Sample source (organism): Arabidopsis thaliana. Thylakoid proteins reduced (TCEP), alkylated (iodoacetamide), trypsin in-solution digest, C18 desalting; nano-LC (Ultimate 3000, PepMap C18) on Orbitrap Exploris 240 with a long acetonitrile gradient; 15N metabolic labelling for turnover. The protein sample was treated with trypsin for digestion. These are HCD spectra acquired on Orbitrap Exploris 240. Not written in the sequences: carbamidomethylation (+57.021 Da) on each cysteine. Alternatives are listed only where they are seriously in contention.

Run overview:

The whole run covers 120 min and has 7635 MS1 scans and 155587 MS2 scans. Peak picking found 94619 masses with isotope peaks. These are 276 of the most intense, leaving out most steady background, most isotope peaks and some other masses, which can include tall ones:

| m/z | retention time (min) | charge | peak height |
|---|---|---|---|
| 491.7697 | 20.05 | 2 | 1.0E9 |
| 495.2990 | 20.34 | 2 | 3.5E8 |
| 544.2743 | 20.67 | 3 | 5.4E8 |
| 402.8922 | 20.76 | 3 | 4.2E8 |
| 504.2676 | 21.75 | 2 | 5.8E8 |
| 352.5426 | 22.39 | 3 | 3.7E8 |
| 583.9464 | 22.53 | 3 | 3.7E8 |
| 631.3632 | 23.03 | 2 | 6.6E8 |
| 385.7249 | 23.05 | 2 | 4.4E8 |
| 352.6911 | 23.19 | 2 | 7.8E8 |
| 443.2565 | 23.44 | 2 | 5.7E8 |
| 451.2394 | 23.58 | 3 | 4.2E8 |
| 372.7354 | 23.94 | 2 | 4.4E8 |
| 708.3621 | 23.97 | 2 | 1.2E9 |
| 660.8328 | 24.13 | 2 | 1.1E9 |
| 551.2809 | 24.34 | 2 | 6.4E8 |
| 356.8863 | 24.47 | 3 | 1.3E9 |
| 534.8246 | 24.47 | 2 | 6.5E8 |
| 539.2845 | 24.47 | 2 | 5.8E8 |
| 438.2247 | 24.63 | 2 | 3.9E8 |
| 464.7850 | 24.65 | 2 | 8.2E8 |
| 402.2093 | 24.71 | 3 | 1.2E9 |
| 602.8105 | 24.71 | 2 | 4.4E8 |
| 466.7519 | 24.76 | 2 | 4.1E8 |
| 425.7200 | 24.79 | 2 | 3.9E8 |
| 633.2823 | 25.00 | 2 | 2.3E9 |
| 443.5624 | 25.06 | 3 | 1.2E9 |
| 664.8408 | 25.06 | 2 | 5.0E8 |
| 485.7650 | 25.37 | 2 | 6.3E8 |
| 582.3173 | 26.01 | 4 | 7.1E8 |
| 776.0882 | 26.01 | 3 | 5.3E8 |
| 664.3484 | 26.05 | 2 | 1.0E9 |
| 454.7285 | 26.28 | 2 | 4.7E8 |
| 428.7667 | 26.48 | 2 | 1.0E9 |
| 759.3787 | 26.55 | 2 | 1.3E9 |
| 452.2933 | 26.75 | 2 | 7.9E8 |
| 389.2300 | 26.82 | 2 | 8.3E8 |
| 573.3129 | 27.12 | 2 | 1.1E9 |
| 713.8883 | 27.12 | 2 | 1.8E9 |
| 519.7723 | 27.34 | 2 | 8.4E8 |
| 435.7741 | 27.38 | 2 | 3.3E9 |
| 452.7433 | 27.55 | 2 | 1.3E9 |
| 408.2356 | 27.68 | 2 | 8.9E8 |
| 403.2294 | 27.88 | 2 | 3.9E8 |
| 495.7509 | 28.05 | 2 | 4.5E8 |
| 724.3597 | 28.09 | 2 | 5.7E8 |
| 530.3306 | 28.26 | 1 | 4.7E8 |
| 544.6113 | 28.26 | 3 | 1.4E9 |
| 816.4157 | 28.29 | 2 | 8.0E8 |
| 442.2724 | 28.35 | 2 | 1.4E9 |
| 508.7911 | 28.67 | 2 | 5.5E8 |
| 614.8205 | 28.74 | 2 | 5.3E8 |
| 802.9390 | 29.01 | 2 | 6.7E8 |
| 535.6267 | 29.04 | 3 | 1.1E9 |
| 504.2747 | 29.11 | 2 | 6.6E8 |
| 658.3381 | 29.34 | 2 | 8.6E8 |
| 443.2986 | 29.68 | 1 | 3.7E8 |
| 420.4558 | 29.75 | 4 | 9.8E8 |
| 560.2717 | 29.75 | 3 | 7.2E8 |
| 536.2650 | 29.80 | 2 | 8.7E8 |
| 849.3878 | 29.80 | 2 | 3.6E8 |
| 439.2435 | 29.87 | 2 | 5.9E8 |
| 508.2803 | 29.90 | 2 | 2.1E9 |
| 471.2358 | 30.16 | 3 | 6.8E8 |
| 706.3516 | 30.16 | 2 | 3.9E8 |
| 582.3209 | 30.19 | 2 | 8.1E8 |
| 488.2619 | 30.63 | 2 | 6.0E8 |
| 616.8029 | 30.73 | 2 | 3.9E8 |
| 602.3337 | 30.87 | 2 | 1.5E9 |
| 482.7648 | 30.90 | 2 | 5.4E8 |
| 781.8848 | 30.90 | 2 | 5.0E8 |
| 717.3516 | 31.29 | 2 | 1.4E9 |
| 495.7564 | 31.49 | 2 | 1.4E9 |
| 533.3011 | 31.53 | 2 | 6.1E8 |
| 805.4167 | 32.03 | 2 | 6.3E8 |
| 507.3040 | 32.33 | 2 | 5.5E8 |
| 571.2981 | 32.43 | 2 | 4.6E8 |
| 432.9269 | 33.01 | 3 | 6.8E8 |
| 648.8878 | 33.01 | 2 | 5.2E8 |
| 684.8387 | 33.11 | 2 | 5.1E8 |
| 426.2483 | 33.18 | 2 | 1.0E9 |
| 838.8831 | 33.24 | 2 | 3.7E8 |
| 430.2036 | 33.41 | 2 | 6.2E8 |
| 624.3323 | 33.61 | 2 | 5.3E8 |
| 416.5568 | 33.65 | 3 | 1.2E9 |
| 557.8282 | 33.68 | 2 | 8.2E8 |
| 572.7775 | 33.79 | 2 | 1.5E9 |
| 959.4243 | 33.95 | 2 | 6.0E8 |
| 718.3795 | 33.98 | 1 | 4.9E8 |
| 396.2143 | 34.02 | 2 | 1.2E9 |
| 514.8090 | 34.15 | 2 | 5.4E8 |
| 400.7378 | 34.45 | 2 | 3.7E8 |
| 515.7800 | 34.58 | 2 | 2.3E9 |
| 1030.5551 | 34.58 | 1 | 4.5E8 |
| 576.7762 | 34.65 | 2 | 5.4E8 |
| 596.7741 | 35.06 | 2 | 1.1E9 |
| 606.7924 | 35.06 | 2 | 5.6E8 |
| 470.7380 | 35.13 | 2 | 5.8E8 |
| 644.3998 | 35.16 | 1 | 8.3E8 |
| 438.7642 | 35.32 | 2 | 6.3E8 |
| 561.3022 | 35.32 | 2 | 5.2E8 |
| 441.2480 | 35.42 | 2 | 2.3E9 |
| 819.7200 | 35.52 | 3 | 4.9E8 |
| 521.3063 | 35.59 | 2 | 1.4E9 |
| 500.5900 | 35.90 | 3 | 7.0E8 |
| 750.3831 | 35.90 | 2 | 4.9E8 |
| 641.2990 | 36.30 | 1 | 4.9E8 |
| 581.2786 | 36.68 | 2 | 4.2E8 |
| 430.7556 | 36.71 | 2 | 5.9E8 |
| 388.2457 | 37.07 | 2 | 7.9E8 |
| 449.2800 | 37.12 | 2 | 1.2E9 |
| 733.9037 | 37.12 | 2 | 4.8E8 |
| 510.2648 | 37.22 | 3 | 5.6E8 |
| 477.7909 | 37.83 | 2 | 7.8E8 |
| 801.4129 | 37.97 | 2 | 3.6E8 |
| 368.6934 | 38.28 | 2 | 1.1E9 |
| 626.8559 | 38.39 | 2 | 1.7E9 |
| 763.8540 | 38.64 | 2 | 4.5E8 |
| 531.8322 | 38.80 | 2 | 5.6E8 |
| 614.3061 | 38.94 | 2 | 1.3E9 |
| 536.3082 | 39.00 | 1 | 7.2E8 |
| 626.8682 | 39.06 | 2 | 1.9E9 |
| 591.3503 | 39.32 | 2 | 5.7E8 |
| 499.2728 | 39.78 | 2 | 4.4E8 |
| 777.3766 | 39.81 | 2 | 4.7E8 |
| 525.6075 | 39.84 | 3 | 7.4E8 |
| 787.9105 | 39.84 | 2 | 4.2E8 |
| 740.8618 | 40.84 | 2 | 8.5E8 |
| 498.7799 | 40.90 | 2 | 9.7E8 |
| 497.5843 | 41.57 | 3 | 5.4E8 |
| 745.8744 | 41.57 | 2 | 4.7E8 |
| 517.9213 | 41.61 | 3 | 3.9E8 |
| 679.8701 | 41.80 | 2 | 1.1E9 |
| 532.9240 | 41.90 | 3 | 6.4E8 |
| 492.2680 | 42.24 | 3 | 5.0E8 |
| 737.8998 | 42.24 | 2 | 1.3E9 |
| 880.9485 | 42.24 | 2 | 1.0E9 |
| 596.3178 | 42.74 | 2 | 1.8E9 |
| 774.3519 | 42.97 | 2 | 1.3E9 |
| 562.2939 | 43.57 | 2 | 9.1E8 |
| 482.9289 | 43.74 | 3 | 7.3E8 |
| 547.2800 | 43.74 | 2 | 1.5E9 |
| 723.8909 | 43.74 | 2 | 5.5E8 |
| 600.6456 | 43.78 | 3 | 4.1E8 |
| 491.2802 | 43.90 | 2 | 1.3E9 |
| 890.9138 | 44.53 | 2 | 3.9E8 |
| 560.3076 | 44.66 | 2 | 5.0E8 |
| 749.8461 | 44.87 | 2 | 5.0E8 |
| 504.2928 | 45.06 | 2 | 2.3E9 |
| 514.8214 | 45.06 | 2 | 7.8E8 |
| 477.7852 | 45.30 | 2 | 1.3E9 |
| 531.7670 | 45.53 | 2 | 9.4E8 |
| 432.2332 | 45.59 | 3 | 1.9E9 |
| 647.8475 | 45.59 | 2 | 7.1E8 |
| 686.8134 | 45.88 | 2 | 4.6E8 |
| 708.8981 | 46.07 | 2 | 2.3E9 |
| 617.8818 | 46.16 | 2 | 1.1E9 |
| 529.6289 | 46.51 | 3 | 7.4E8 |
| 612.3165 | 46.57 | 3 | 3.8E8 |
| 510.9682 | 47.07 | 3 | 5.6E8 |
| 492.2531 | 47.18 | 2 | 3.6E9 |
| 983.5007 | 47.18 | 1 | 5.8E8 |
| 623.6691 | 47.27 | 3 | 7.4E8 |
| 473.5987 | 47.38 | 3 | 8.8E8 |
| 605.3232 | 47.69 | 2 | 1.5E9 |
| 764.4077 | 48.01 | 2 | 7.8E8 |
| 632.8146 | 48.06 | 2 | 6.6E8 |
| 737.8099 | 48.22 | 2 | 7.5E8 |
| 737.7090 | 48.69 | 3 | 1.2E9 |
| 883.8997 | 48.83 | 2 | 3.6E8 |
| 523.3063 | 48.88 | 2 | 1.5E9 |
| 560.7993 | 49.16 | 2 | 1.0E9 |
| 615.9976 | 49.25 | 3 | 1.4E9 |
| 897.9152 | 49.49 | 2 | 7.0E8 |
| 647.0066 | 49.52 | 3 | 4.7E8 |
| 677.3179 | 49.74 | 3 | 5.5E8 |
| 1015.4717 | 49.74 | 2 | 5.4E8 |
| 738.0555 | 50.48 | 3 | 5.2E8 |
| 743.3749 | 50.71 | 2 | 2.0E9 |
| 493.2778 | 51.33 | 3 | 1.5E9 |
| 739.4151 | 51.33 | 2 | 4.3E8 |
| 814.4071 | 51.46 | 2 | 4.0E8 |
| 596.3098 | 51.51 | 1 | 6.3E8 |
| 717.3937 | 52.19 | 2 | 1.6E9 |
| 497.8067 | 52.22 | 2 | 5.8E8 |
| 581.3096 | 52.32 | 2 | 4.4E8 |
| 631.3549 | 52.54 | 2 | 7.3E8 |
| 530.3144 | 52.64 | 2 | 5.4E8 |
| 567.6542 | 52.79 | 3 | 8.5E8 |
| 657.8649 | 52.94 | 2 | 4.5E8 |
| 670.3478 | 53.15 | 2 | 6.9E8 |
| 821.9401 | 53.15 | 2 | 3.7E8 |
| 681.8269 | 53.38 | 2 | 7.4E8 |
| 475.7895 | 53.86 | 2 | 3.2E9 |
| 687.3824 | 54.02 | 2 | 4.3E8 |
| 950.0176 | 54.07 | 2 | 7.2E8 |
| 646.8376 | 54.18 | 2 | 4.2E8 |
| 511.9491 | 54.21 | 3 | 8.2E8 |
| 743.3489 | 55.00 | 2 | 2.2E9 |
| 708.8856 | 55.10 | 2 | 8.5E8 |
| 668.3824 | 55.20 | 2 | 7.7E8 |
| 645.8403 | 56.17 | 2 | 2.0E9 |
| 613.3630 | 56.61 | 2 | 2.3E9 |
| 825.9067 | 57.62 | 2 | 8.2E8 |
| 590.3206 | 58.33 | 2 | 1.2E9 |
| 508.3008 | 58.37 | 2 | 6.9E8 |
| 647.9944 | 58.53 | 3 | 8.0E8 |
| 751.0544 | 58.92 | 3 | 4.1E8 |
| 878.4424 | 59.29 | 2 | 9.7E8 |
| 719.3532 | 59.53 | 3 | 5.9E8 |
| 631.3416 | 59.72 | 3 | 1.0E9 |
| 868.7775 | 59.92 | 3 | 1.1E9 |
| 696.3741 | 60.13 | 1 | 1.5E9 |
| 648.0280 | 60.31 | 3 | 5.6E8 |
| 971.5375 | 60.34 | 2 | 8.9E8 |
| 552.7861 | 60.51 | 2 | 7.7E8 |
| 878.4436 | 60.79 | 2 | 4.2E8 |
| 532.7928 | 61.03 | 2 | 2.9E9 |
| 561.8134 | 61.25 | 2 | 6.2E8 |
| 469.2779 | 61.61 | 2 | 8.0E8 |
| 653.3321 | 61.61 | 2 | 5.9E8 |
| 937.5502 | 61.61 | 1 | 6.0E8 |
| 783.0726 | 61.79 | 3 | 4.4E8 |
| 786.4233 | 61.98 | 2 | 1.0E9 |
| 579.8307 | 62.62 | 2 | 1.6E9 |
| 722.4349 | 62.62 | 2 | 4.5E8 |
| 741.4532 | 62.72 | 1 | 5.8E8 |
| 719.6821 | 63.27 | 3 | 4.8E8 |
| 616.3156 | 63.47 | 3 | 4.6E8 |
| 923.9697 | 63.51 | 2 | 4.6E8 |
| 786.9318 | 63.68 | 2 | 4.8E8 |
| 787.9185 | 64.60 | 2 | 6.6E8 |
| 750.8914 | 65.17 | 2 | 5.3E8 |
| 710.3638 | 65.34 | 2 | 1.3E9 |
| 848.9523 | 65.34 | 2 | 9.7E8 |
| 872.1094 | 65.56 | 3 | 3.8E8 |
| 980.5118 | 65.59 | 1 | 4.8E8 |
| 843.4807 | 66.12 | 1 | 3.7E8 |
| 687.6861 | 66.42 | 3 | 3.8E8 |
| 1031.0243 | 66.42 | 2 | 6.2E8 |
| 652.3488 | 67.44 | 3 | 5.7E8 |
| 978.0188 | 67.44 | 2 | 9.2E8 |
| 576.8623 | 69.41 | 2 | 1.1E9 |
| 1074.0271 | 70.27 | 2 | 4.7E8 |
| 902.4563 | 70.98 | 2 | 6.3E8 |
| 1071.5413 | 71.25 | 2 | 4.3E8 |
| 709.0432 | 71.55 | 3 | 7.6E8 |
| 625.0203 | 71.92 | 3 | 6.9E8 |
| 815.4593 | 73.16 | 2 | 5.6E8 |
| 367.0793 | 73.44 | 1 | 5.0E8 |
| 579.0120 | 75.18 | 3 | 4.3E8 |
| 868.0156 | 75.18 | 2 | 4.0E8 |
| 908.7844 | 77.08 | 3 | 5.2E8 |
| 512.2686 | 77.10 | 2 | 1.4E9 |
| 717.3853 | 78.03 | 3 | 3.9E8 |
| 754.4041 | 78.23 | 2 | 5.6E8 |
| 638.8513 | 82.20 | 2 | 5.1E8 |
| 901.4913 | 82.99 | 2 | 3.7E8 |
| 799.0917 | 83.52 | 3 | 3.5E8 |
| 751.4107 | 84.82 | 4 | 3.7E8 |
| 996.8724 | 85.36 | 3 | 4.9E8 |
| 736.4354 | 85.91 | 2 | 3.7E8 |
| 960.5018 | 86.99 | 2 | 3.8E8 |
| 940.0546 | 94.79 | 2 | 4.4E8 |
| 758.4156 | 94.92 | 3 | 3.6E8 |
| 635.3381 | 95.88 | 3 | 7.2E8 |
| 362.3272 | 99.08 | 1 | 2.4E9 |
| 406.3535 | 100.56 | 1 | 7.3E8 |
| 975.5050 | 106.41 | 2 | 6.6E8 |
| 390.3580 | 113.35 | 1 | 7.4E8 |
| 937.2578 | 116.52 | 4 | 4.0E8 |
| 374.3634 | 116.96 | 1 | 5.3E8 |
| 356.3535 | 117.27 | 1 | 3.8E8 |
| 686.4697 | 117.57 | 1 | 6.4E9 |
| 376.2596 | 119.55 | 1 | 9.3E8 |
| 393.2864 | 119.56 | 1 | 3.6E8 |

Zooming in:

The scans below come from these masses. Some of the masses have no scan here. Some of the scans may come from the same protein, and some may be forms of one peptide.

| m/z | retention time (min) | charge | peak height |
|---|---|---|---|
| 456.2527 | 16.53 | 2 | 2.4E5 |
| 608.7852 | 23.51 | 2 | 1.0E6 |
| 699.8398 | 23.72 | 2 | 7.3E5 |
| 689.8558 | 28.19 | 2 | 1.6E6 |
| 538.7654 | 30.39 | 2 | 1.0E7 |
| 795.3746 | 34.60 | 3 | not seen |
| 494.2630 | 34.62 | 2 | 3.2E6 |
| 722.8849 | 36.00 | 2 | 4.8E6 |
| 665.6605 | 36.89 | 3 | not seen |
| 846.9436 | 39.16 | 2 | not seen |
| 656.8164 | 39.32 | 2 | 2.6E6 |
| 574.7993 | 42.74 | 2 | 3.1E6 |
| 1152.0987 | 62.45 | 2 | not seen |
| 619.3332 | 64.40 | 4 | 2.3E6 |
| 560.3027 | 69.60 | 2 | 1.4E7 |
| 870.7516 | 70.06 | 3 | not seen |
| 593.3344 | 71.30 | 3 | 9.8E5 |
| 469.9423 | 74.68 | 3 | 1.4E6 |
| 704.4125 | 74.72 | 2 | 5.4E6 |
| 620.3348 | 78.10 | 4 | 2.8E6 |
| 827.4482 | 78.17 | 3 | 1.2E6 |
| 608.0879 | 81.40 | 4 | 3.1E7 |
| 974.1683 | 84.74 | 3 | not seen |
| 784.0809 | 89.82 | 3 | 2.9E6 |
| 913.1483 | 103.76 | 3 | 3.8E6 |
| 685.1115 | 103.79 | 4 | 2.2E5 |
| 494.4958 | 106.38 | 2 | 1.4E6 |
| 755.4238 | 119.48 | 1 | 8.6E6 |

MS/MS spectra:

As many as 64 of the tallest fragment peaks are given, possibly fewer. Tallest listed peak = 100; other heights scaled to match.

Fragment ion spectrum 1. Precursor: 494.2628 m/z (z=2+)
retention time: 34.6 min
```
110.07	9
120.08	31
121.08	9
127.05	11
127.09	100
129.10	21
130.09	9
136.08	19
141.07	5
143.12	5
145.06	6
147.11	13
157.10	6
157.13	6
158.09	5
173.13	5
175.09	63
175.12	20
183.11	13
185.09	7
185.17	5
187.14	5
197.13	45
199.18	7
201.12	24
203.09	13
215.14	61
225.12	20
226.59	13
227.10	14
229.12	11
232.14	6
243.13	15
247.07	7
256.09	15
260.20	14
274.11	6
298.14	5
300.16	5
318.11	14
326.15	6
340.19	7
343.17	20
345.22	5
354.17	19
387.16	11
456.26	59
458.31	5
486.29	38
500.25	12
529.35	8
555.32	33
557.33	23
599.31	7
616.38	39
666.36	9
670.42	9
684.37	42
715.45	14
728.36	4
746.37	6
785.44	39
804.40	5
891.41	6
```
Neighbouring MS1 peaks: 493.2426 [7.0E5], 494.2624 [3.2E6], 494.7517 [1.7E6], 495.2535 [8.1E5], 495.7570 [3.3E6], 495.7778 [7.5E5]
Best match: AMDIAPELK (confidence 99%)
From: Probable inactive shikimate kinase like 1, chloroplastic (SKL1, Q9LW20)
What each peak is: 129.10 = y1-H2O, 130.09 = y1-NH3, 147.11 = y1, 175.09 = a2, 203.09 = b2, 260.20 = y2, 298.14 = internal APE, 300.16 = internal DIA, 318.11 = b3, 340.19 = internal PEL, 486.29 = y4, 557.33 = y5, 785.44 = y7

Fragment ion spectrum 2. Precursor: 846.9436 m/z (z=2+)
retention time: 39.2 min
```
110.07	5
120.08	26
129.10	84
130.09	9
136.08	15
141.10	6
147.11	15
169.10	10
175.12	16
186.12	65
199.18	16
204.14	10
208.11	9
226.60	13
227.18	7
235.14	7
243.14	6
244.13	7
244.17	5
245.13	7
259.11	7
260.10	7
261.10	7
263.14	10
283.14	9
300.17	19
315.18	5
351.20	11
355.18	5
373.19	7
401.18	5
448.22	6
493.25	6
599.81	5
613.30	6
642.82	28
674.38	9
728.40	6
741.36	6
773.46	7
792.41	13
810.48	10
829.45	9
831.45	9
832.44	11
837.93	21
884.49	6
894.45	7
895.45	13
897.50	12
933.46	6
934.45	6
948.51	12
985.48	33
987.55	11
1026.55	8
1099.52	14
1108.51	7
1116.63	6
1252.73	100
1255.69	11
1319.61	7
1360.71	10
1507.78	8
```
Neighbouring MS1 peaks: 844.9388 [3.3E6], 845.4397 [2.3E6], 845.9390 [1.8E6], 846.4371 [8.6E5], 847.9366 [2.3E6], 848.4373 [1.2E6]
Best match: GKFDEETLVNVNSIK (confidence 99%)
From: FLUCTUATING-LIGHT-ACCLIMATION protein 1, chloroplastic (FLAP1, Q8RWI0)
What each peak is: 120.08 = immonium F, 129.10 = y1-H2O, 130.09 = y1-NH3, 147.11 = y1, 169.10 = b2-NH3, 186.12 = b2, 315.18 = b3-H2O, 448.22 = b4, 674.38 = y6, 773.46 = y7, 837.93 = prec-H2O++, 1116.63 = y10, 1360.71 = y12, 1507.78 = y13

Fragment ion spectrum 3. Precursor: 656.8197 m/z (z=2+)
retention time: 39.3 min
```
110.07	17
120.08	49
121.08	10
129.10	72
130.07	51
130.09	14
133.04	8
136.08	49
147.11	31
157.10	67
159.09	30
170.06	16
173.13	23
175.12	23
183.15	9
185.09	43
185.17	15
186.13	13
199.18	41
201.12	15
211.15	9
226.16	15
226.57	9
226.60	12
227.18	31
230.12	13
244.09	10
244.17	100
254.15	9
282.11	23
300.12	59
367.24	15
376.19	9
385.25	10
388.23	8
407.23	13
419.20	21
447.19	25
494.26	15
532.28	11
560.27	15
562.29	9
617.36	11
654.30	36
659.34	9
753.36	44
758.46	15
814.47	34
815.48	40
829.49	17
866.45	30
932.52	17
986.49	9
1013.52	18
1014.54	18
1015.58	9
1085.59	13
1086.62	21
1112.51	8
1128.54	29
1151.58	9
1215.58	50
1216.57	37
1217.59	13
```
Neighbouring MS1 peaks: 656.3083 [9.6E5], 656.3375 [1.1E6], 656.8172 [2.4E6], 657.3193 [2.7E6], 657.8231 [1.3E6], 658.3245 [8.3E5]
Best match: PSDFLVCSYPK (confidence 99%)
From: Cytosolic sulfotransferase 18 (SOT18, Q9C9C9)
What each peak is: 120.08 = immonium F, 129.10 = y1-H2O, 130.09 = y1-NH3, 133.04 = immonium C(cam), 136.08 = immonium Y, 147.11 = y1, 157.10 = a2, 185.09 = b2, 226.16 = y2-H2O, 244.17 = y2, 282.11 = b3-H2O, 300.12 = b3, 376.19 = internal DFL, 407.23 = y3, 419.20 = a4, 447.19 = b4, 494.26 = y4, 532.28 = a5, 560.27 = b5, 654.30 = y5, 659.34 = b6, 753.36 = y6, 866.45 = y7, 1013.52 = y8, 1128.54 = y9, 1215.58 = y10

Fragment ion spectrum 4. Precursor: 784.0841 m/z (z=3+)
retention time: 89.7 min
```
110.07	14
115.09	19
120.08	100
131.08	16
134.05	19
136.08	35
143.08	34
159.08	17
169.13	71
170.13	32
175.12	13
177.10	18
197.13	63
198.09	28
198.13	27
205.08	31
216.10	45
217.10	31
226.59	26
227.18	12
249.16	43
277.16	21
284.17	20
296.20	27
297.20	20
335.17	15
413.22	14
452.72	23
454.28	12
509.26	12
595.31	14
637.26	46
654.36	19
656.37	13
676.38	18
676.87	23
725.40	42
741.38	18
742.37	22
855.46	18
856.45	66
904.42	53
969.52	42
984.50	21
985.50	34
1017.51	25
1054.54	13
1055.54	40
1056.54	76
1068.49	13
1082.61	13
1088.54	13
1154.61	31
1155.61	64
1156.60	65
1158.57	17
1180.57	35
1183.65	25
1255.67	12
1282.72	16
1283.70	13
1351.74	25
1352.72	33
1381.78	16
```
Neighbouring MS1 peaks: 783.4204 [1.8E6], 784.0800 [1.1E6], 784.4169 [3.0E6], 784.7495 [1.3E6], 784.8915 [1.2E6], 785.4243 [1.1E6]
Best match: ASGFSNEYIVVTILMAAEGIHK (confidence 99%)
From: FLUCTUATING-LIGHT-ACCLIMATION protein 1, chloroplastic (FLAP1, Q8RWI0)
What each peak is: 110.07 = immonium H, 120.08 = immonium F, 131.08 = a2, 136.08 = immonium Y, 159.08 = b2, 198.09 = b3-H2O, 216.10 = b3, 284.17 = y2, 454.28 = y4, 654.36 = y6, 725.40 = y7, 969.52 = y9, 1082.61 = y10, 1183.65 = y11, 1282.72 = y12, 1381.78 = y13

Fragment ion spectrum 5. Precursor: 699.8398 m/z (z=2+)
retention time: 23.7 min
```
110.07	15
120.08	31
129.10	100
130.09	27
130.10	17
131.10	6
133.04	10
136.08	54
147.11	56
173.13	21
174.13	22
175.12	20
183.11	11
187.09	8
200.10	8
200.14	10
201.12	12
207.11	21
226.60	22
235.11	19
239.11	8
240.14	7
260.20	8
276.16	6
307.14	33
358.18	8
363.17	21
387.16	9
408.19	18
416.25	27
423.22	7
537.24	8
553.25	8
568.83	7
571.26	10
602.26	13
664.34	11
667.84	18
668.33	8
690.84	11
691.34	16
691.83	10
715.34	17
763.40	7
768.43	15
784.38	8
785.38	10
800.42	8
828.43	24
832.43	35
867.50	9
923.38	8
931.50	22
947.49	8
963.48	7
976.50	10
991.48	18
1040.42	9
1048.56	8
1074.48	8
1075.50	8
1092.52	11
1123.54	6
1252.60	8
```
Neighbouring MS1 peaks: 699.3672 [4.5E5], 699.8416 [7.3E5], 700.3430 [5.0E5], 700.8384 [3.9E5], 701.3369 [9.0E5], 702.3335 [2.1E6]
Best match: RDDTNILYTCK (confidence 99%)
From: Chaperone protein dnaJ A6, chloroplastic (DJA6, Q9SJZ7)
What each peak is: 129.10 = y1-H2O, 130.09 = y1-NH3, 133.04 = immonium C(cam), 136.08 = immonium Y, 147.11 = y1, 307.14 = y2, 358.18 = b6++, 387.16 = b3, 408.19 = y3, 553.25 = y4-H2O, 571.26 = y4, 602.26 = b5, 690.84 = prec-H2O++, 691.34 = prec-H2O++ iso1, 715.34 = b6, 800.42 = a7, 828.43 = b7, 991.48 = b8, 1075.50 = b9-NH3, 1092.52 = b9

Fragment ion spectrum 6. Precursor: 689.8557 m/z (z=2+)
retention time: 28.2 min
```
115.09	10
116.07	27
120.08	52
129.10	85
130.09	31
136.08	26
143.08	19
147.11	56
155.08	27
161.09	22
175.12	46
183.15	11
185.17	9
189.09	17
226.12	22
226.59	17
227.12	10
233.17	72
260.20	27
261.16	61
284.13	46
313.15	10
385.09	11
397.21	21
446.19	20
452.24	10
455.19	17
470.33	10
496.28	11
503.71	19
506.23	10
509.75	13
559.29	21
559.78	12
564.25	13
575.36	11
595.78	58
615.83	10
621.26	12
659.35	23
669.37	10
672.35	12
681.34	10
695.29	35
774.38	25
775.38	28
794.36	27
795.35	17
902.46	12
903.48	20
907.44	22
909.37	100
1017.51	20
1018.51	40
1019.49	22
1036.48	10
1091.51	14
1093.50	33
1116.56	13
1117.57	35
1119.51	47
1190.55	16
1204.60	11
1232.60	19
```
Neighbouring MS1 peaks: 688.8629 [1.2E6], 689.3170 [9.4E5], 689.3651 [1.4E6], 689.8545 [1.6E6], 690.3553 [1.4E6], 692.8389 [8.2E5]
Best match: SRFDDSSNPLLK (confidence 99%)
From: Cytosolic sulfotransferase 18 (SOT18, Q9C9C9)
What each peak is: 120.08 = immonium F, 129.10 = y1-H2O, 130.09 = y1-NH3, 147.11 = y1, 227.12 = b2-NH3, 260.20 = y2, 446.19 = b8-H2O++, 455.19 = b8++, 470.33 = y4, 503.71 = b9++, 506.23 = b4, 559.29 = y10-H2O++, 621.26 = b5, 681.34 = prec-NH3++, 909.37 = b8, 1091.51 = a10, 1117.57 = y10-H2O, 1119.51 = b10, 1204.60 = a11, 1232.60 = b11
Further peaks fit a co-eluting peptide: STPGELVMCQEK (2+), giving 189.09 = b2, 564.25 = y4, 695.29 = y5, 907.44 = y7, 1036.48 = y8, 1093.50 = y9, 1190.55 = y10

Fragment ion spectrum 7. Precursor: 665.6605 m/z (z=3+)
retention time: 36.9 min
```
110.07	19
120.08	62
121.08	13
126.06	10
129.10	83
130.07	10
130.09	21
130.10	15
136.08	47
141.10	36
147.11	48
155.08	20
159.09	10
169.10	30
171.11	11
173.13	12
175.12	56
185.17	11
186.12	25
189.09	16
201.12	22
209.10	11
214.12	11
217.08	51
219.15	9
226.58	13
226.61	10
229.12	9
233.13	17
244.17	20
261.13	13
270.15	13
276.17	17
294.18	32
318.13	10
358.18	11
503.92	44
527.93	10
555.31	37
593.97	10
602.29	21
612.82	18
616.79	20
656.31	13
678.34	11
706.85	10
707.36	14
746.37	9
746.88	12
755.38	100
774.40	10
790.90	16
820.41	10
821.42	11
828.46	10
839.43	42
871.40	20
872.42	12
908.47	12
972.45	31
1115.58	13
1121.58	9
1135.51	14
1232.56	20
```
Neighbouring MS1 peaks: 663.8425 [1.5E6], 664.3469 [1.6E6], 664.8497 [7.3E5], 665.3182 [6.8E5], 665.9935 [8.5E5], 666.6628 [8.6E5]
Best match: SETPAPGMN(deam)GAIEVPRPDR (confidence 99%)
From: hypothetical protein (AT9943_LOCUS14073, A0A7G2EYR4)
What each peak is: 175.12 = y1, 189.09 = a2, 217.08 = b2, 270.15 = internal TPA, 318.13 = b3, 555.31 = y10++, 612.82 = y11++, 678.34 = y12++, 706.85 = y13++, 707.36 = y13++ iso1, 746.37 = y14-H2O++, 755.38 = y14++, 790.90 = y15++, 839.43 = y16++

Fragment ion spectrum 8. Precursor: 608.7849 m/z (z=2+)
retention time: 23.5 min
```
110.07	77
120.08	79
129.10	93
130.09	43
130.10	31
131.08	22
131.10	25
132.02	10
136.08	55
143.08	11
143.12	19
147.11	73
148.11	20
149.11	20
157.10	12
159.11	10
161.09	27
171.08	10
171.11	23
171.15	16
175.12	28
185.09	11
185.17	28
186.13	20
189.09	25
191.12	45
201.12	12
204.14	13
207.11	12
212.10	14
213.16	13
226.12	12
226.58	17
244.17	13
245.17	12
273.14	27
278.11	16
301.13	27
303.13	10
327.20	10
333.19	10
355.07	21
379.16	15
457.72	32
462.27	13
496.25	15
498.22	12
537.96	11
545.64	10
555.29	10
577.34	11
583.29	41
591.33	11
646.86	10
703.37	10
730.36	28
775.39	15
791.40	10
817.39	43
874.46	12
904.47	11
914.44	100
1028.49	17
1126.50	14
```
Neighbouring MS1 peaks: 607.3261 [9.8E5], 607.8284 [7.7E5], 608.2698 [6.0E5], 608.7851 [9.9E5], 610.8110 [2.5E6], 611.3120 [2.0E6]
Best match: TSNPSFSYSAR (confidence 99%)
From: FLUCTUATING-LIGHT-ACCLIMATION protein 1, chloroplastic (FLAP1, Q8RWI0)
What each peak is: 120.08 = immonium F, 136.08 = immonium Y, 161.09 = a2, 171.08 = b2-H2O, 175.12 = y1, 189.09 = b2, 303.13 = b3, 333.19 = y3, 457.72 = y8++, 496.25 = y4, 583.29 = y5, 730.36 = y6, 817.39 = y7, 914.44 = y8, 1028.49 = y9

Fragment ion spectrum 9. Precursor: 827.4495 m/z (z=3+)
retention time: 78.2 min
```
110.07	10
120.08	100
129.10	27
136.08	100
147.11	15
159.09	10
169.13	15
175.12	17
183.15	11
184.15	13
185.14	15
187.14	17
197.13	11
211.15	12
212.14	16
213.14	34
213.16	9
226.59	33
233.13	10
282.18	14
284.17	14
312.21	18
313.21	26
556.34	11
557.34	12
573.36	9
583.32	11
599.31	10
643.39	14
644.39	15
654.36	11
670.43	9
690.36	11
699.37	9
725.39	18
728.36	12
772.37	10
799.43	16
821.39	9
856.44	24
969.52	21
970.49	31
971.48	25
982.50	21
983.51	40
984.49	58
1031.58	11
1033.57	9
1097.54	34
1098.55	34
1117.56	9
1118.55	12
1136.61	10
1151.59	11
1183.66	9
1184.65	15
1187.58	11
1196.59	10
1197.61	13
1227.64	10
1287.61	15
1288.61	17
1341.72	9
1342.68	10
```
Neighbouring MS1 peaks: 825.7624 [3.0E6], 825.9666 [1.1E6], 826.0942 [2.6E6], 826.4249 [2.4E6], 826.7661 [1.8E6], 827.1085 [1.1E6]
Best match: KASGFSNEYIVVTILMAAEGIHK picked at isotope +2 (confidence 99%)
From: FLUCTUATING-LIGHT-ACCLIMATION protein 1, chloroplastic (FLAP1, Q8RWI0)
What each peak is: 110.07 = immonium H, 120.08 = immonium F, 129.10 = y1-H2O, 136.08 = immonium Y, 147.11 = y1, 284.17 = y2, 583.32 = y5, 654.36 = y6, 725.39 = y7, 821.39 = b8, 856.44 = y8, 969.52 = y9, 1097.54 = b10, 1098.55 = b10 iso1, 1183.66 = y11, 1184.65 = y11 iso1, 1196.59 = b11, 1197.61 = b11 iso1

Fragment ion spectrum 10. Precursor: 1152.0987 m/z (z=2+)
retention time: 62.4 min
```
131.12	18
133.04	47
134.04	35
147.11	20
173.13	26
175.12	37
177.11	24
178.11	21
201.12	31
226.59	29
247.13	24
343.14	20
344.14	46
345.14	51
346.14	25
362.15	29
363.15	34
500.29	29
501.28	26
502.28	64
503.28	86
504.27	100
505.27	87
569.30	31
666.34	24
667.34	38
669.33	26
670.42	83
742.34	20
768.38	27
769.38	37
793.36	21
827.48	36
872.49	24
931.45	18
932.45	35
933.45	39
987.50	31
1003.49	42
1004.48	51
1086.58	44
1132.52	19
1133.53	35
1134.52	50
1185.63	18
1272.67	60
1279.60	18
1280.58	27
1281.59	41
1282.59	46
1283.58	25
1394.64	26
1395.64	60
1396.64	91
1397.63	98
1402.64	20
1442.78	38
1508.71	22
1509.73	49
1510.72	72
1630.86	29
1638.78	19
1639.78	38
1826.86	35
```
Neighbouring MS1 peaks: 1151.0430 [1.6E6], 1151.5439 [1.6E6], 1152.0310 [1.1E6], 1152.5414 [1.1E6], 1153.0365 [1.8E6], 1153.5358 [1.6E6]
Best match: SLADQSASTGISVVDSDPIDVVK (confidence 90%)
From: Probable inactive shikimate kinase like 1, chloroplastic (SKL1, Q9LW20)
What each peak is: 147.11 = y1, 173.13 = a2, 201.12 = b2, 670.42 = y6, 742.34 = b8-H2O, 872.49 = y8, 987.50 = y9, 1086.58 = y10, 1185.63 = y11, 1272.67 = y12, 1442.78 = y14, 1630.86 = y16, 1826.86 = b19-NH3

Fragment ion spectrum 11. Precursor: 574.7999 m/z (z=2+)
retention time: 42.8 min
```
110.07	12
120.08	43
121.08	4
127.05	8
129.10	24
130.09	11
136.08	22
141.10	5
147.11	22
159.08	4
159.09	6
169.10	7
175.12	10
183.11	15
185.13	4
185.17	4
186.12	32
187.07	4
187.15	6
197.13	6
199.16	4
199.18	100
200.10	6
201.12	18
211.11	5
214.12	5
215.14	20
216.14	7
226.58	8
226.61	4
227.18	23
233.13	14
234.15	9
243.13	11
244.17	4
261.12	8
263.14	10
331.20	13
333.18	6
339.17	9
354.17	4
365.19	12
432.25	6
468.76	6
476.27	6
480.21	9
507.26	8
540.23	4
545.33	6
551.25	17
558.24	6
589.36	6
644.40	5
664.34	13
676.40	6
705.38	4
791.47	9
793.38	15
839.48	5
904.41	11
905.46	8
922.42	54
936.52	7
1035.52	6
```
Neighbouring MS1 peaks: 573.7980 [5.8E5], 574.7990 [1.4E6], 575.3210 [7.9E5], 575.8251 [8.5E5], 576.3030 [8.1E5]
Best match: LIEELADMSK (confidence 99%)
From: Chaperone protein dnaJ A6, chloroplastic (DJA6, Q9SJZ7)
What each peak is: 129.10 = y1-H2O, 130.09 = y1-NH3, 147.11 = y1, 199.18 = a2, 227.18 = b2, 234.15 = y2, 365.19 = y3, 480.21 = y4, 551.25 = y5, 664.34 = y6, 793.38 = y7, 904.41 = y8-H2O, 922.42 = y8, 1035.52 = y9
Further peaks fit a co-eluting peptide: EVQFVIVGEK (2+), giving 333.18 = y3, 432.25 = y4, 545.33 = y5, 644.40 = y6, 791.47 = y7

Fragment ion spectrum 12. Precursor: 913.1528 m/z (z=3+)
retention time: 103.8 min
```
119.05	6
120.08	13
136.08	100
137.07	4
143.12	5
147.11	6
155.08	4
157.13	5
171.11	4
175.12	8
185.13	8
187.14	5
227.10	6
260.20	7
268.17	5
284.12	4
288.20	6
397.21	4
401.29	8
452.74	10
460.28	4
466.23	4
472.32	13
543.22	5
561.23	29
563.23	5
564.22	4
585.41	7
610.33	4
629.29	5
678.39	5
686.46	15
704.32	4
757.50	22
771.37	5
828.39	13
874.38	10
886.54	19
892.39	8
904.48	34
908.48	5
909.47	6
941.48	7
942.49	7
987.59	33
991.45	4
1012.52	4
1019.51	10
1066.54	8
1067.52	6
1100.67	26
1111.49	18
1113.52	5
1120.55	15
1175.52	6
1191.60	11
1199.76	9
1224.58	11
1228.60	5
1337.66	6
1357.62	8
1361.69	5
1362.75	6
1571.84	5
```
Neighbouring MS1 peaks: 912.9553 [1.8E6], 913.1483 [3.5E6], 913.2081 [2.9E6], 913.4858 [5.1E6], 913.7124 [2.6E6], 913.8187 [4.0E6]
Best match: LAESSDTSTPEGLSYVLTEATLALLR (confidence 99%)
From: FLUCTUATING-LIGHT-ACCLIMATION protein 1, chloroplastic (FLAP1, Q8RWI0)
What each peak is: 136.08 = immonium Y, 143.12 = internal GL-CO, 157.13 = a2, 171.11 = internal GL, 175.12 = y1, 185.13 = b2, 227.10 = internal PE, 284.12 = internal PEG, 288.20 = y2, 397.21 = internal PEGL, 401.29 = y3, 472.32 = y4, 585.41 = y5, 686.46 = y6, 704.32 = b7, 757.50 = y7, 874.38 = b9-H2O, 886.54 = y8, 892.39 = b9, 987.59 = y9, 1100.67 = y10, 1175.52 = b12, 1199.76 = y11, 1357.62 = b14-H2O

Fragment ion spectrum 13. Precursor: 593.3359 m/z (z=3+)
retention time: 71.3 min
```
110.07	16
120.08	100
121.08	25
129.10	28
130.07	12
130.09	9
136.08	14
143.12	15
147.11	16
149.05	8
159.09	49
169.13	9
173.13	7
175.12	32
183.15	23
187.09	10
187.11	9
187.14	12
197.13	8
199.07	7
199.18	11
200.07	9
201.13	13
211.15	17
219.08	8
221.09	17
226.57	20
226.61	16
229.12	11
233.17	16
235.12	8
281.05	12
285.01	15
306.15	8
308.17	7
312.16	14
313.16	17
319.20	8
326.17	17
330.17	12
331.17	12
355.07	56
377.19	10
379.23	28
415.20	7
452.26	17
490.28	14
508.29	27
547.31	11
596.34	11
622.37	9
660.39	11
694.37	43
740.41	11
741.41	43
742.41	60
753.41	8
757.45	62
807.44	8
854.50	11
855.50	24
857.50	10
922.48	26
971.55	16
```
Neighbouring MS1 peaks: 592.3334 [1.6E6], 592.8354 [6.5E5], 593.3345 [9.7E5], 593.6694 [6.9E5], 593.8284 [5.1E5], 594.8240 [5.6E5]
Best match: HGISIWIDVPLDITAK (confidence 99%)
From: Probable inactive shikimate kinase like 1, chloroplastic (SKL1, Q9LW20)
What each peak is: 110.07 = immonium H, 129.10 = y1-H2O, 130.09 = y1-NH3, 147.11 = y1, 159.09 = immonium W, 201.13 = y2-NH3, 308.17 = b3, 312.16 = internal DVP, 319.20 = y3, 326.17 = internal PLD, 330.17 = internal DIT, 377.19 = b4-H2O, 379.23 = y7++, 415.20 = internal WID, 490.28 = b5-H2O, 508.29 = b5, 547.31 = y5, 660.39 = y6, 694.37 = b6, 740.41 = y7-NH3, 757.45 = y7, 807.44 = b7, 922.48 = b8, 971.55 = y9

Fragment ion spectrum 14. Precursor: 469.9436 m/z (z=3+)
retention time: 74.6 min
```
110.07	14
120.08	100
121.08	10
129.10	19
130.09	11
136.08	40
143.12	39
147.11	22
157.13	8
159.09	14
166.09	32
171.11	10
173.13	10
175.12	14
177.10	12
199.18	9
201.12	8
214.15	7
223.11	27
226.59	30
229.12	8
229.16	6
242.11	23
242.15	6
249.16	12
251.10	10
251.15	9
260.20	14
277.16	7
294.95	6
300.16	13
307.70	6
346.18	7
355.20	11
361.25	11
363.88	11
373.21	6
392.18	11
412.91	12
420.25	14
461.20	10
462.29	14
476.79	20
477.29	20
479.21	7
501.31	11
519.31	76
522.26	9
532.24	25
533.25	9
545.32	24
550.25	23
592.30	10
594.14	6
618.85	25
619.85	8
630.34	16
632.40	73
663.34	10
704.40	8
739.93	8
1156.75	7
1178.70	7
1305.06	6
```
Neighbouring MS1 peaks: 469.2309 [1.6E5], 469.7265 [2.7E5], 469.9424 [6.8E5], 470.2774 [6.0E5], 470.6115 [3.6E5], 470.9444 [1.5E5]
Best match: ISYIDAILGTTLK (confidence 99%)
From: Chaperone protein dnaJ A6, chloroplastic (DJA6, Q9SJZ7)
What each peak is: 129.10 = y1-H2O, 130.09 = y1-NH3, 136.08 = immonium Y, 147.11 = y1, 173.13 = a2, 201.12 = b2, 260.20 = y2, 300.16 = internal IDA, 307.70 = y6-H2O++, 346.18 = b3-H2O, 361.25 = y3, 373.21 = internal LGTT, 392.18 = internal YID, 462.29 = y4, 501.31 = y5-H2O, 519.31 = y5, 592.30 = b5, 632.40 = y6, 663.34 = b6

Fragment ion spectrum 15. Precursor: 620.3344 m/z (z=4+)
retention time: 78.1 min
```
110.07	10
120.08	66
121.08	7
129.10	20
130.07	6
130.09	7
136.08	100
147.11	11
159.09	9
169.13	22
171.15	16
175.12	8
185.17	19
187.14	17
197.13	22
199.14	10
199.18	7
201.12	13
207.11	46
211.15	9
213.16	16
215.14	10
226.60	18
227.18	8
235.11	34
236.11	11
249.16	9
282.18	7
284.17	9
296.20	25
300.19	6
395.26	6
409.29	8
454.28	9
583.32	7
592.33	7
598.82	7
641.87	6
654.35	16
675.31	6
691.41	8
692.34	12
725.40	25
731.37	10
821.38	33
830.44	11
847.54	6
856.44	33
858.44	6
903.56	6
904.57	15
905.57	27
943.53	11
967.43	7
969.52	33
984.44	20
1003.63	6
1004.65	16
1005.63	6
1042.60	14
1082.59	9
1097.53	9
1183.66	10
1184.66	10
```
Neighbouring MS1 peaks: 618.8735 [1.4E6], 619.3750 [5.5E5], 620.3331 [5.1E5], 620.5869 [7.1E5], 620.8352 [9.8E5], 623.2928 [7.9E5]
Against scan 4, this peptide measures about 128.08 Da heavier. Recurring here: that scan's y2, y4, y6, y7, y9 and y11.
Best match: KASGFSNEYIVVTILMAAEGIHK (confidence 99%)
From: FLUCTUATING-LIGHT-ACCLIMATION protein 1, chloroplastic (FLAP1, Q8RWI0)
What each peak is: 110.07 = immonium H, 120.08 = immonium F, 129.10 = y1-H2O, 130.09 = y1-NH3, 136.08 = immonium Y, 147.11 = y1, 171.15 = internal VV-CO, 185.17 = internal IV-CO, 187.14 = internal TI-CO, 197.13 = internal TI-H2O, 199.14 = internal VV, 199.18 = internal IL-CO, 201.12 = internal VT, 207.11 = internal FS-CO, 213.16 = internal IV, 215.14 = internal TI, 227.18 = internal IL, 235.11 = internal FS, 282.18 = internal VVT-H2O, 284.17 = y2, 300.19 = internal VVT, 454.28 = y4, 583.32 = y5, 592.33 = y11++, 641.87 = y12++, 654.35 = y6, 675.31 = b7-NH3, 691.41 = y13++, 692.34 = b7, 725.40 = y7, 821.38 = b8, 856.44 = y8, 967.43 = b9-NH3, 969.52 = y9, 984.44 = b9, 1097.53 = b10, 1183.66 = y11, 1184.66 = y11 iso1

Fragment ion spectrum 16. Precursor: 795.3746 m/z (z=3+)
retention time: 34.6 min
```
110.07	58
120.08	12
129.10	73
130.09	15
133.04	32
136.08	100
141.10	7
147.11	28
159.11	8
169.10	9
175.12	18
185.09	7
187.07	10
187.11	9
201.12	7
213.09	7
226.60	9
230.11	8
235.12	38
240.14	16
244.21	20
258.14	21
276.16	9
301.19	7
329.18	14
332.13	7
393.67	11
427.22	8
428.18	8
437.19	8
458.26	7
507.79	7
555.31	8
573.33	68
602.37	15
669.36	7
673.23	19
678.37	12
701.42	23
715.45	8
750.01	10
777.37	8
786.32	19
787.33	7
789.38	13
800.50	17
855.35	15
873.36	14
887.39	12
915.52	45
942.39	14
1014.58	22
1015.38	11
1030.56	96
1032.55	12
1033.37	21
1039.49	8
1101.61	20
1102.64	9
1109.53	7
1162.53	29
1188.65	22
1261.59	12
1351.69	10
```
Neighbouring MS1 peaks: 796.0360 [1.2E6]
Best match: HPDYCISCYSSVDVKPSIEK (confidence 99%)
From: FLUCTUATING-LIGHT-ACCLIMATION protein 1, chloroplastic (FLAP1, Q8RWI0)
What each peak is: 110.07 = immonium H, 129.10 = y1-H2O, 130.09 = y1-NH3, 133.04 = immonium C(cam), 136.08 = immonium Y, 147.11 = y1, 159.11 = internal SV-CO, 169.10 = internal SV-H2O, 185.09 = internal PS, 187.11 = internal SV, 201.12 = internal IS, 213.09 = internal PD, 235.12 = b2, 258.14 = y2-H2O, 276.16 = y2, 332.13 = b3-H2O, 393.67 = b6++, 427.22 = internal PSIE, 428.18 = b7-H2O++, 437.19 = b7++, 458.26 = y8++, 507.79 = y9++, 555.31 = y5-H2O, 573.33 = y5, 673.23 = b5, 701.42 = y6, 786.32 = b6, 789.38 = prec-H2O+++, 800.50 = y7, 855.35 = b7-H2O, 873.36 = b7, 915.52 = y8, 1014.58 = y9, 1015.38 = b8-H2O, 1033.37 = b8, 1101.61 = y10, 1188.65 = y11, 1351.69 = y12

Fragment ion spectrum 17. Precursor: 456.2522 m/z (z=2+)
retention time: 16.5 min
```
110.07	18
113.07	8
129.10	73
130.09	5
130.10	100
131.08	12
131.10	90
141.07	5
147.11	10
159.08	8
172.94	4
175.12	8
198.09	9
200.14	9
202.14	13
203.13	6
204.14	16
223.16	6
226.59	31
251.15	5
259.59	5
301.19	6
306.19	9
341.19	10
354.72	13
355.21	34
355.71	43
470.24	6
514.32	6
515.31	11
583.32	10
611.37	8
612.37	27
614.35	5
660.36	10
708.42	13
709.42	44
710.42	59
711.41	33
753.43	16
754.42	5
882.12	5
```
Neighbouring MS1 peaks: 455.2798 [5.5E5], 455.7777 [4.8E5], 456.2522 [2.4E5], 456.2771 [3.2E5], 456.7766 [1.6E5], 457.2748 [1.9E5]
Best match: GTGLLEHGK (confidence 99%)
From: Cytosolic sulfotransferase 18 (SOT18, Q9C9C9)
What each peak is: 110.07 = immonium H, 129.10 = y1-H2O, 130.09 = y1-NH3, 131.08 = a2, 141.07 = b2-H2O, 147.11 = y1, 159.08 = b2, 198.09 = b3-H2O, 204.14 = y2, 341.19 = y3, 470.24 = y4, 583.32 = y5, 753.43 = y7

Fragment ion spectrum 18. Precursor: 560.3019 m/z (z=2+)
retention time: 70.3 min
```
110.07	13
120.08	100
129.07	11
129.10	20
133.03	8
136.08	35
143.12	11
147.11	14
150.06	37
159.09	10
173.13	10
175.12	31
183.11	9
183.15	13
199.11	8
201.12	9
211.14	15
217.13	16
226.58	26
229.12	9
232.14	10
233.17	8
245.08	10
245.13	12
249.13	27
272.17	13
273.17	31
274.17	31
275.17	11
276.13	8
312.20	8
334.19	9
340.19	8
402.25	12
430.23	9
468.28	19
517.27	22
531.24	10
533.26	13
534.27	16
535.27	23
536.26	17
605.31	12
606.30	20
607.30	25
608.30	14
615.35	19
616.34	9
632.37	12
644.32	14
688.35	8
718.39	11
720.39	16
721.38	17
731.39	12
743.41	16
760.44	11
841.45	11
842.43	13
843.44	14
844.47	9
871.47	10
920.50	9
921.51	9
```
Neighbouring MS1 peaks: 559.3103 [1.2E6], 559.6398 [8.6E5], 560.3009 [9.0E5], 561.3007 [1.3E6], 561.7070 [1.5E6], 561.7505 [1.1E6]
Best match: TPLGVFQQVM (confidence 99%)
From: Chaperone protein dnaJ A6, chloroplastic (DJA6, Q9SJZ7)
What each peak is: 120.08 = immonium F, 150.06 = y1, 199.11 = b2, 249.13 = y2, 312.20 = b3, 468.28 = b5, 615.35 = b6, 743.41 = b7, 871.47 = b8

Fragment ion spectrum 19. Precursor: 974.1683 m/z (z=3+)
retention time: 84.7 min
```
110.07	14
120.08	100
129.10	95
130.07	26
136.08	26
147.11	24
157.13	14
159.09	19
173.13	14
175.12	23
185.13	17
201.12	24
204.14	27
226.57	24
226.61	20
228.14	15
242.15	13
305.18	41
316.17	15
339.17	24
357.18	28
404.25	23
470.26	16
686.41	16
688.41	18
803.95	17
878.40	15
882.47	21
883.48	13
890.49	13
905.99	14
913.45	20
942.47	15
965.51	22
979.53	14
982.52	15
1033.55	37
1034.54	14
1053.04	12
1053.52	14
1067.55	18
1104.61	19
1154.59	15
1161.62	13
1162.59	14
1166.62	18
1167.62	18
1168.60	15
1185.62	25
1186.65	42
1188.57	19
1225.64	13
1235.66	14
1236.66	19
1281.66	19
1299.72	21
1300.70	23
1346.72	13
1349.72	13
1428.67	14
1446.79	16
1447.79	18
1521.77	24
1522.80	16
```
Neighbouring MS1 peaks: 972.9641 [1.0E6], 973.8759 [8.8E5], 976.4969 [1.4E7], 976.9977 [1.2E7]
Best match: EVQLICLSATVANPDELAGWIGEIHGK (confidence 60%)
From: DExH-box ATP-dependent RNA helicase DExH15 chloroplastic (ISE2, B9DFG3), if the peptide is right
What each peak is: 110.07 = immonium H, 129.10 = y1-H2O, 147.11 = y1, 159.09 = immonium W, 201.12 = a2, 204.14 = y2, 339.17 = b3-H2O, 357.18 = b3, 470.26 = b4, 1067.55 = y10, 1521.77 = y14

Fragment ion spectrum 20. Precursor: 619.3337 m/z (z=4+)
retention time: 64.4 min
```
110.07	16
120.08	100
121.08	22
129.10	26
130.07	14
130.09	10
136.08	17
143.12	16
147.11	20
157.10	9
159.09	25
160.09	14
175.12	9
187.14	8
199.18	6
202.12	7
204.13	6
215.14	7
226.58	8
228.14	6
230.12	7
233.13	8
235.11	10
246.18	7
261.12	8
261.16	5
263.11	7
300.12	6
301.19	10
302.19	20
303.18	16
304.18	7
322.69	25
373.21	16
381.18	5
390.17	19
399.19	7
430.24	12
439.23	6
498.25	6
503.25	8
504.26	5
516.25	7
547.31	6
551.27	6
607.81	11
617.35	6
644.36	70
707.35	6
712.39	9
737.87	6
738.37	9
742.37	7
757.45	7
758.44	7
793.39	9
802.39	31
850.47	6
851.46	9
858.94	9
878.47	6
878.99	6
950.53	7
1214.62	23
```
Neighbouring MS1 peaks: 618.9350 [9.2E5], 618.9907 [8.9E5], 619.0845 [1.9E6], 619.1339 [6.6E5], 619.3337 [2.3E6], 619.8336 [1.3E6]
Best match: DKGNTLFSTHIPYELLPDSVVK picked at isotope +1 (confidence 90%)
From: Cytosolic sulfotransferase 18 (SOT18, Q9C9C9)
What each peak is: 110.07 = immonium H, 120.08 = immonium F, 129.10 = y1-H2O, 130.09 = y1-NH3, 136.08 = immonium Y, 147.11 = y1, 187.14 = internal TL-CO, 215.14 = internal TL, 233.13 = internal PY-CO, 235.11 = internal FS, 246.18 = y2, 261.12 = internal PY, 261.16 = internal LF, 300.12 = internal PDS, 322.69 = y6++, 390.17 = internal PYE, 399.19 = internal PDSV, 439.23 = internal STHI, 503.25 = internal IPYE, 516.25 = b5, 547.31 = y5, 551.27 = b10++, 607.81 = b11++, 644.36 = y6, 737.87 = b13++, 757.45 = y7, 793.39 = b14-H2O++, 802.39 = b14++, 858.94 = b15++, 1214.62 = b11

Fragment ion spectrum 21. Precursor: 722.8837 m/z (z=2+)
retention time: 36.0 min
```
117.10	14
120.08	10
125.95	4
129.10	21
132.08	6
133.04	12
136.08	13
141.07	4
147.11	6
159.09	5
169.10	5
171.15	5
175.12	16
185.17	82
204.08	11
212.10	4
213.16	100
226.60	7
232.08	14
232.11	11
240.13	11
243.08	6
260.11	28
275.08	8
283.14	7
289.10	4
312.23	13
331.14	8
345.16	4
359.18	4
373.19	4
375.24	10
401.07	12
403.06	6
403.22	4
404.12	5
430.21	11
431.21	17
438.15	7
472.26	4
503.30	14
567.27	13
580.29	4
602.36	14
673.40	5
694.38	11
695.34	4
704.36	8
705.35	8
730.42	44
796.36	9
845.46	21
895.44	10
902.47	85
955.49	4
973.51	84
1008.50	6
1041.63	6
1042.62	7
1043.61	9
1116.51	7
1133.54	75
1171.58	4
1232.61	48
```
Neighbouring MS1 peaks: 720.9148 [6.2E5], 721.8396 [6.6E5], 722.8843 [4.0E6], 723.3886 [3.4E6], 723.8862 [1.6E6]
Best match: LVVCAGDGAVQSLR (confidence 99%)
From: Probable inactive shikimate kinase like 1, chloroplastic (SKL1, Q9LW20)
What each peak is: 133.04 = immonium C(cam), 175.12 = y1, 185.17 = a2, 204.08 = internal CA-CO, 213.16 = b2, 232.08 = internal CA, 232.11 = internal VC-CO, 260.11 = internal VC, 289.10 = internal CAG, 312.23 = b3, 331.14 = internal VCA, 359.18 = internal VVC, 375.24 = y3, 404.12 = internal CAGD, 430.21 = internal VVCA, 472.26 = b4, 503.30 = y4, 567.27 = y11++, 602.36 = y5, 673.40 = y6, 730.42 = y7, 845.46 = y8, 902.47 = y9, 973.51 = y10, 1116.51 = y11-NH3, 1133.54 = y11, 1232.61 = y12
Further peaks fit a co-eluting peptide: NCYIVTDGFSGGR (2+), giving 275.08 = b2, 438.15 = b3, 580.29 = y6, 796.36 = y8, 1171.58 = y11

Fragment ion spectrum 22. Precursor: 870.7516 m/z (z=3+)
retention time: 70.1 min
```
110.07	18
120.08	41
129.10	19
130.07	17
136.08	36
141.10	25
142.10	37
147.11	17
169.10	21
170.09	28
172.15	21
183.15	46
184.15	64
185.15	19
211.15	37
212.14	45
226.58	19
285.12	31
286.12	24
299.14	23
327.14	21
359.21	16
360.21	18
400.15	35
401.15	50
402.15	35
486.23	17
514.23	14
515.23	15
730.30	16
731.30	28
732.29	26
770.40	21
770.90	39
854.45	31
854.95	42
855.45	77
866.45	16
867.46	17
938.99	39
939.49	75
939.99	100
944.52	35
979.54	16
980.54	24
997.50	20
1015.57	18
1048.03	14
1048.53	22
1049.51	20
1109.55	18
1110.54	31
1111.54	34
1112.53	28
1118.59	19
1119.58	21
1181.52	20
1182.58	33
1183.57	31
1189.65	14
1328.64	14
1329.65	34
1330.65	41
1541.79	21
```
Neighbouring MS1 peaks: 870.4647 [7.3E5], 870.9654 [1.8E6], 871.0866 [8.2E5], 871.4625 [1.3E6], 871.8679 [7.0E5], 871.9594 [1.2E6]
Best match: YYYFDSDNLITEAAGGNVSAQALK (confidence 60%)
From: Probable inactive shikimate kinase like 1, chloroplastic (SKL1, Q9LW20), if the peptide is right
What each peak is: 120.08 = immonium F, 129.10 = y1-H2O, 136.08 = immonium Y, 147.11 = y1, 299.14 = a2, 327.14 = b2, 944.52 = y10, 1015.57 = y11

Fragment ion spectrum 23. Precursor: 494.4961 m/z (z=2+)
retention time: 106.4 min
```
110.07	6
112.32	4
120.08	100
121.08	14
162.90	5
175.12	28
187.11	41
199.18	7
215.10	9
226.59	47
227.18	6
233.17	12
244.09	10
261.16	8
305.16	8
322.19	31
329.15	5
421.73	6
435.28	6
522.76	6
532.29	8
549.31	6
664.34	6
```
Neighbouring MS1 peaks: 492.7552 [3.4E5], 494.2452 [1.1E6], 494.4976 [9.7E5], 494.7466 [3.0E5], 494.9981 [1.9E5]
Best match: not identified

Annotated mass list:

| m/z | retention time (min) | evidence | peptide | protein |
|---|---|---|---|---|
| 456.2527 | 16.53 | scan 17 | GTGLLEHGK | SOT18 |
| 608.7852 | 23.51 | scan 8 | TSNPSFSYSAR | FLAP1 |
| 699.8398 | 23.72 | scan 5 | RDDTNILYTCK | DJA6 |
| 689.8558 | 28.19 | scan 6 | SRFDDSSNPLLK | SOT18 |
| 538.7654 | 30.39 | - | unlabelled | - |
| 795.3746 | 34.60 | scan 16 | HPDYCISCYSSVDVKPSIEK | FLAP1 |
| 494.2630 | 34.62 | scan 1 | AMDIAPELK | SKL1 |
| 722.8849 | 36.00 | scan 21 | LVVCAGDGAVQSLR | SKL1 |
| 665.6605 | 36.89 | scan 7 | SETPAPGMN(deam)GAIEVPRPDR | hypothetical protein (A0A7G2EYR4) |
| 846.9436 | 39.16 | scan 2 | GKFDEETLVNVNSIK | FLAP1 |
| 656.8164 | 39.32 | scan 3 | PSDFLVCSYPK | SOT18 |
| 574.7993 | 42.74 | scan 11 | LIEELADMSK | DJA6 |
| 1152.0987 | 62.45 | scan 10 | SLADQSASTGISVVDSDPIDVVK | SKL1 |
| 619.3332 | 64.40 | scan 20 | DKGNTLFSTHIPYELLPDSVVK picked at isotope +1 | SOT18 |
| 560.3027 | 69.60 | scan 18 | TPLGVFQQVM | DJA6 |
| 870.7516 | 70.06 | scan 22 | YYYFDSDNLITEAAGGNVSAQALK (uncertain) | SKL1, if the peptide is right |
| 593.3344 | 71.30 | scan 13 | HGISIWIDVPLDITAK | SKL1 |
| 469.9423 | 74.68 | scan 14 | ISYIDAILGTTLK | DJA6 |
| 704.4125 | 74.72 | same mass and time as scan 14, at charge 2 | ISYIDAILGTTLK | DJA6 |
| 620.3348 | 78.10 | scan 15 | KASGFSNEYIVVTILMAAEGIHK | FLAP1 |
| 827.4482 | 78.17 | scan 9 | KASGFSNEYIVVTILMAAEGIHK picked at isotope +2 | FLAP1 |
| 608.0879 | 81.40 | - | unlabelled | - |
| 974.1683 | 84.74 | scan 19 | EVQLICLSATVANPDELAGWIGEIHGK (uncertain) | ISE2, if the peptide is right |
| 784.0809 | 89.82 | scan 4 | ASGFSNEYIVVTILMAAEGIHK | FLAP1 |
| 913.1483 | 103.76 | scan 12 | LAESSDTSTPEGLSYVLTEATLALLR | FLAP1 |
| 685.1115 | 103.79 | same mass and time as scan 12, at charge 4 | LAESSDTSTPEGLSYVLTEATLALLR | FLAP1 |
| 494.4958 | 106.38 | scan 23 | unlabelled | - |
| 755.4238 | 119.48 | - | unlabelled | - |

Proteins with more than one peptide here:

- Scans 1, 10, 13 and 21: 4 peptides of Probable inactive shikimate kinase like 1, chloroplastic (SKL1, Q9LW20). These scans cover residues 55-77, 80-88, 162-175 and 182-197 of its 280 residues. Scan 22 may belong here too.
- Scans 2, 4, 8, 9, 12, 15 and 16: 6 peptides of FLUCTUATING-LIGHT-ACCLIMATION protein 1, chloroplastic (FLAP1, Q8RWI0). These scans cover residues 137-147, 232-277, 291-305 and 313-335 of its 391 residues.
- Scans 3, 6, 17 and 20: 4 peptides of Cytosolic sulfotransferase 18 (SOT18, Q9C9C9). These scans cover residues 83-93, 110-121, 146-167 and 342-350 of its 350 residues.
- Scans 5, 11, 14 and 18: 4 peptides of Chaperone protein dnaJ A6, chloroplastic (DJA6, Q9SJZ7). These scans cover residues 256-265, 341-364 and 424-433 of its 442 residues.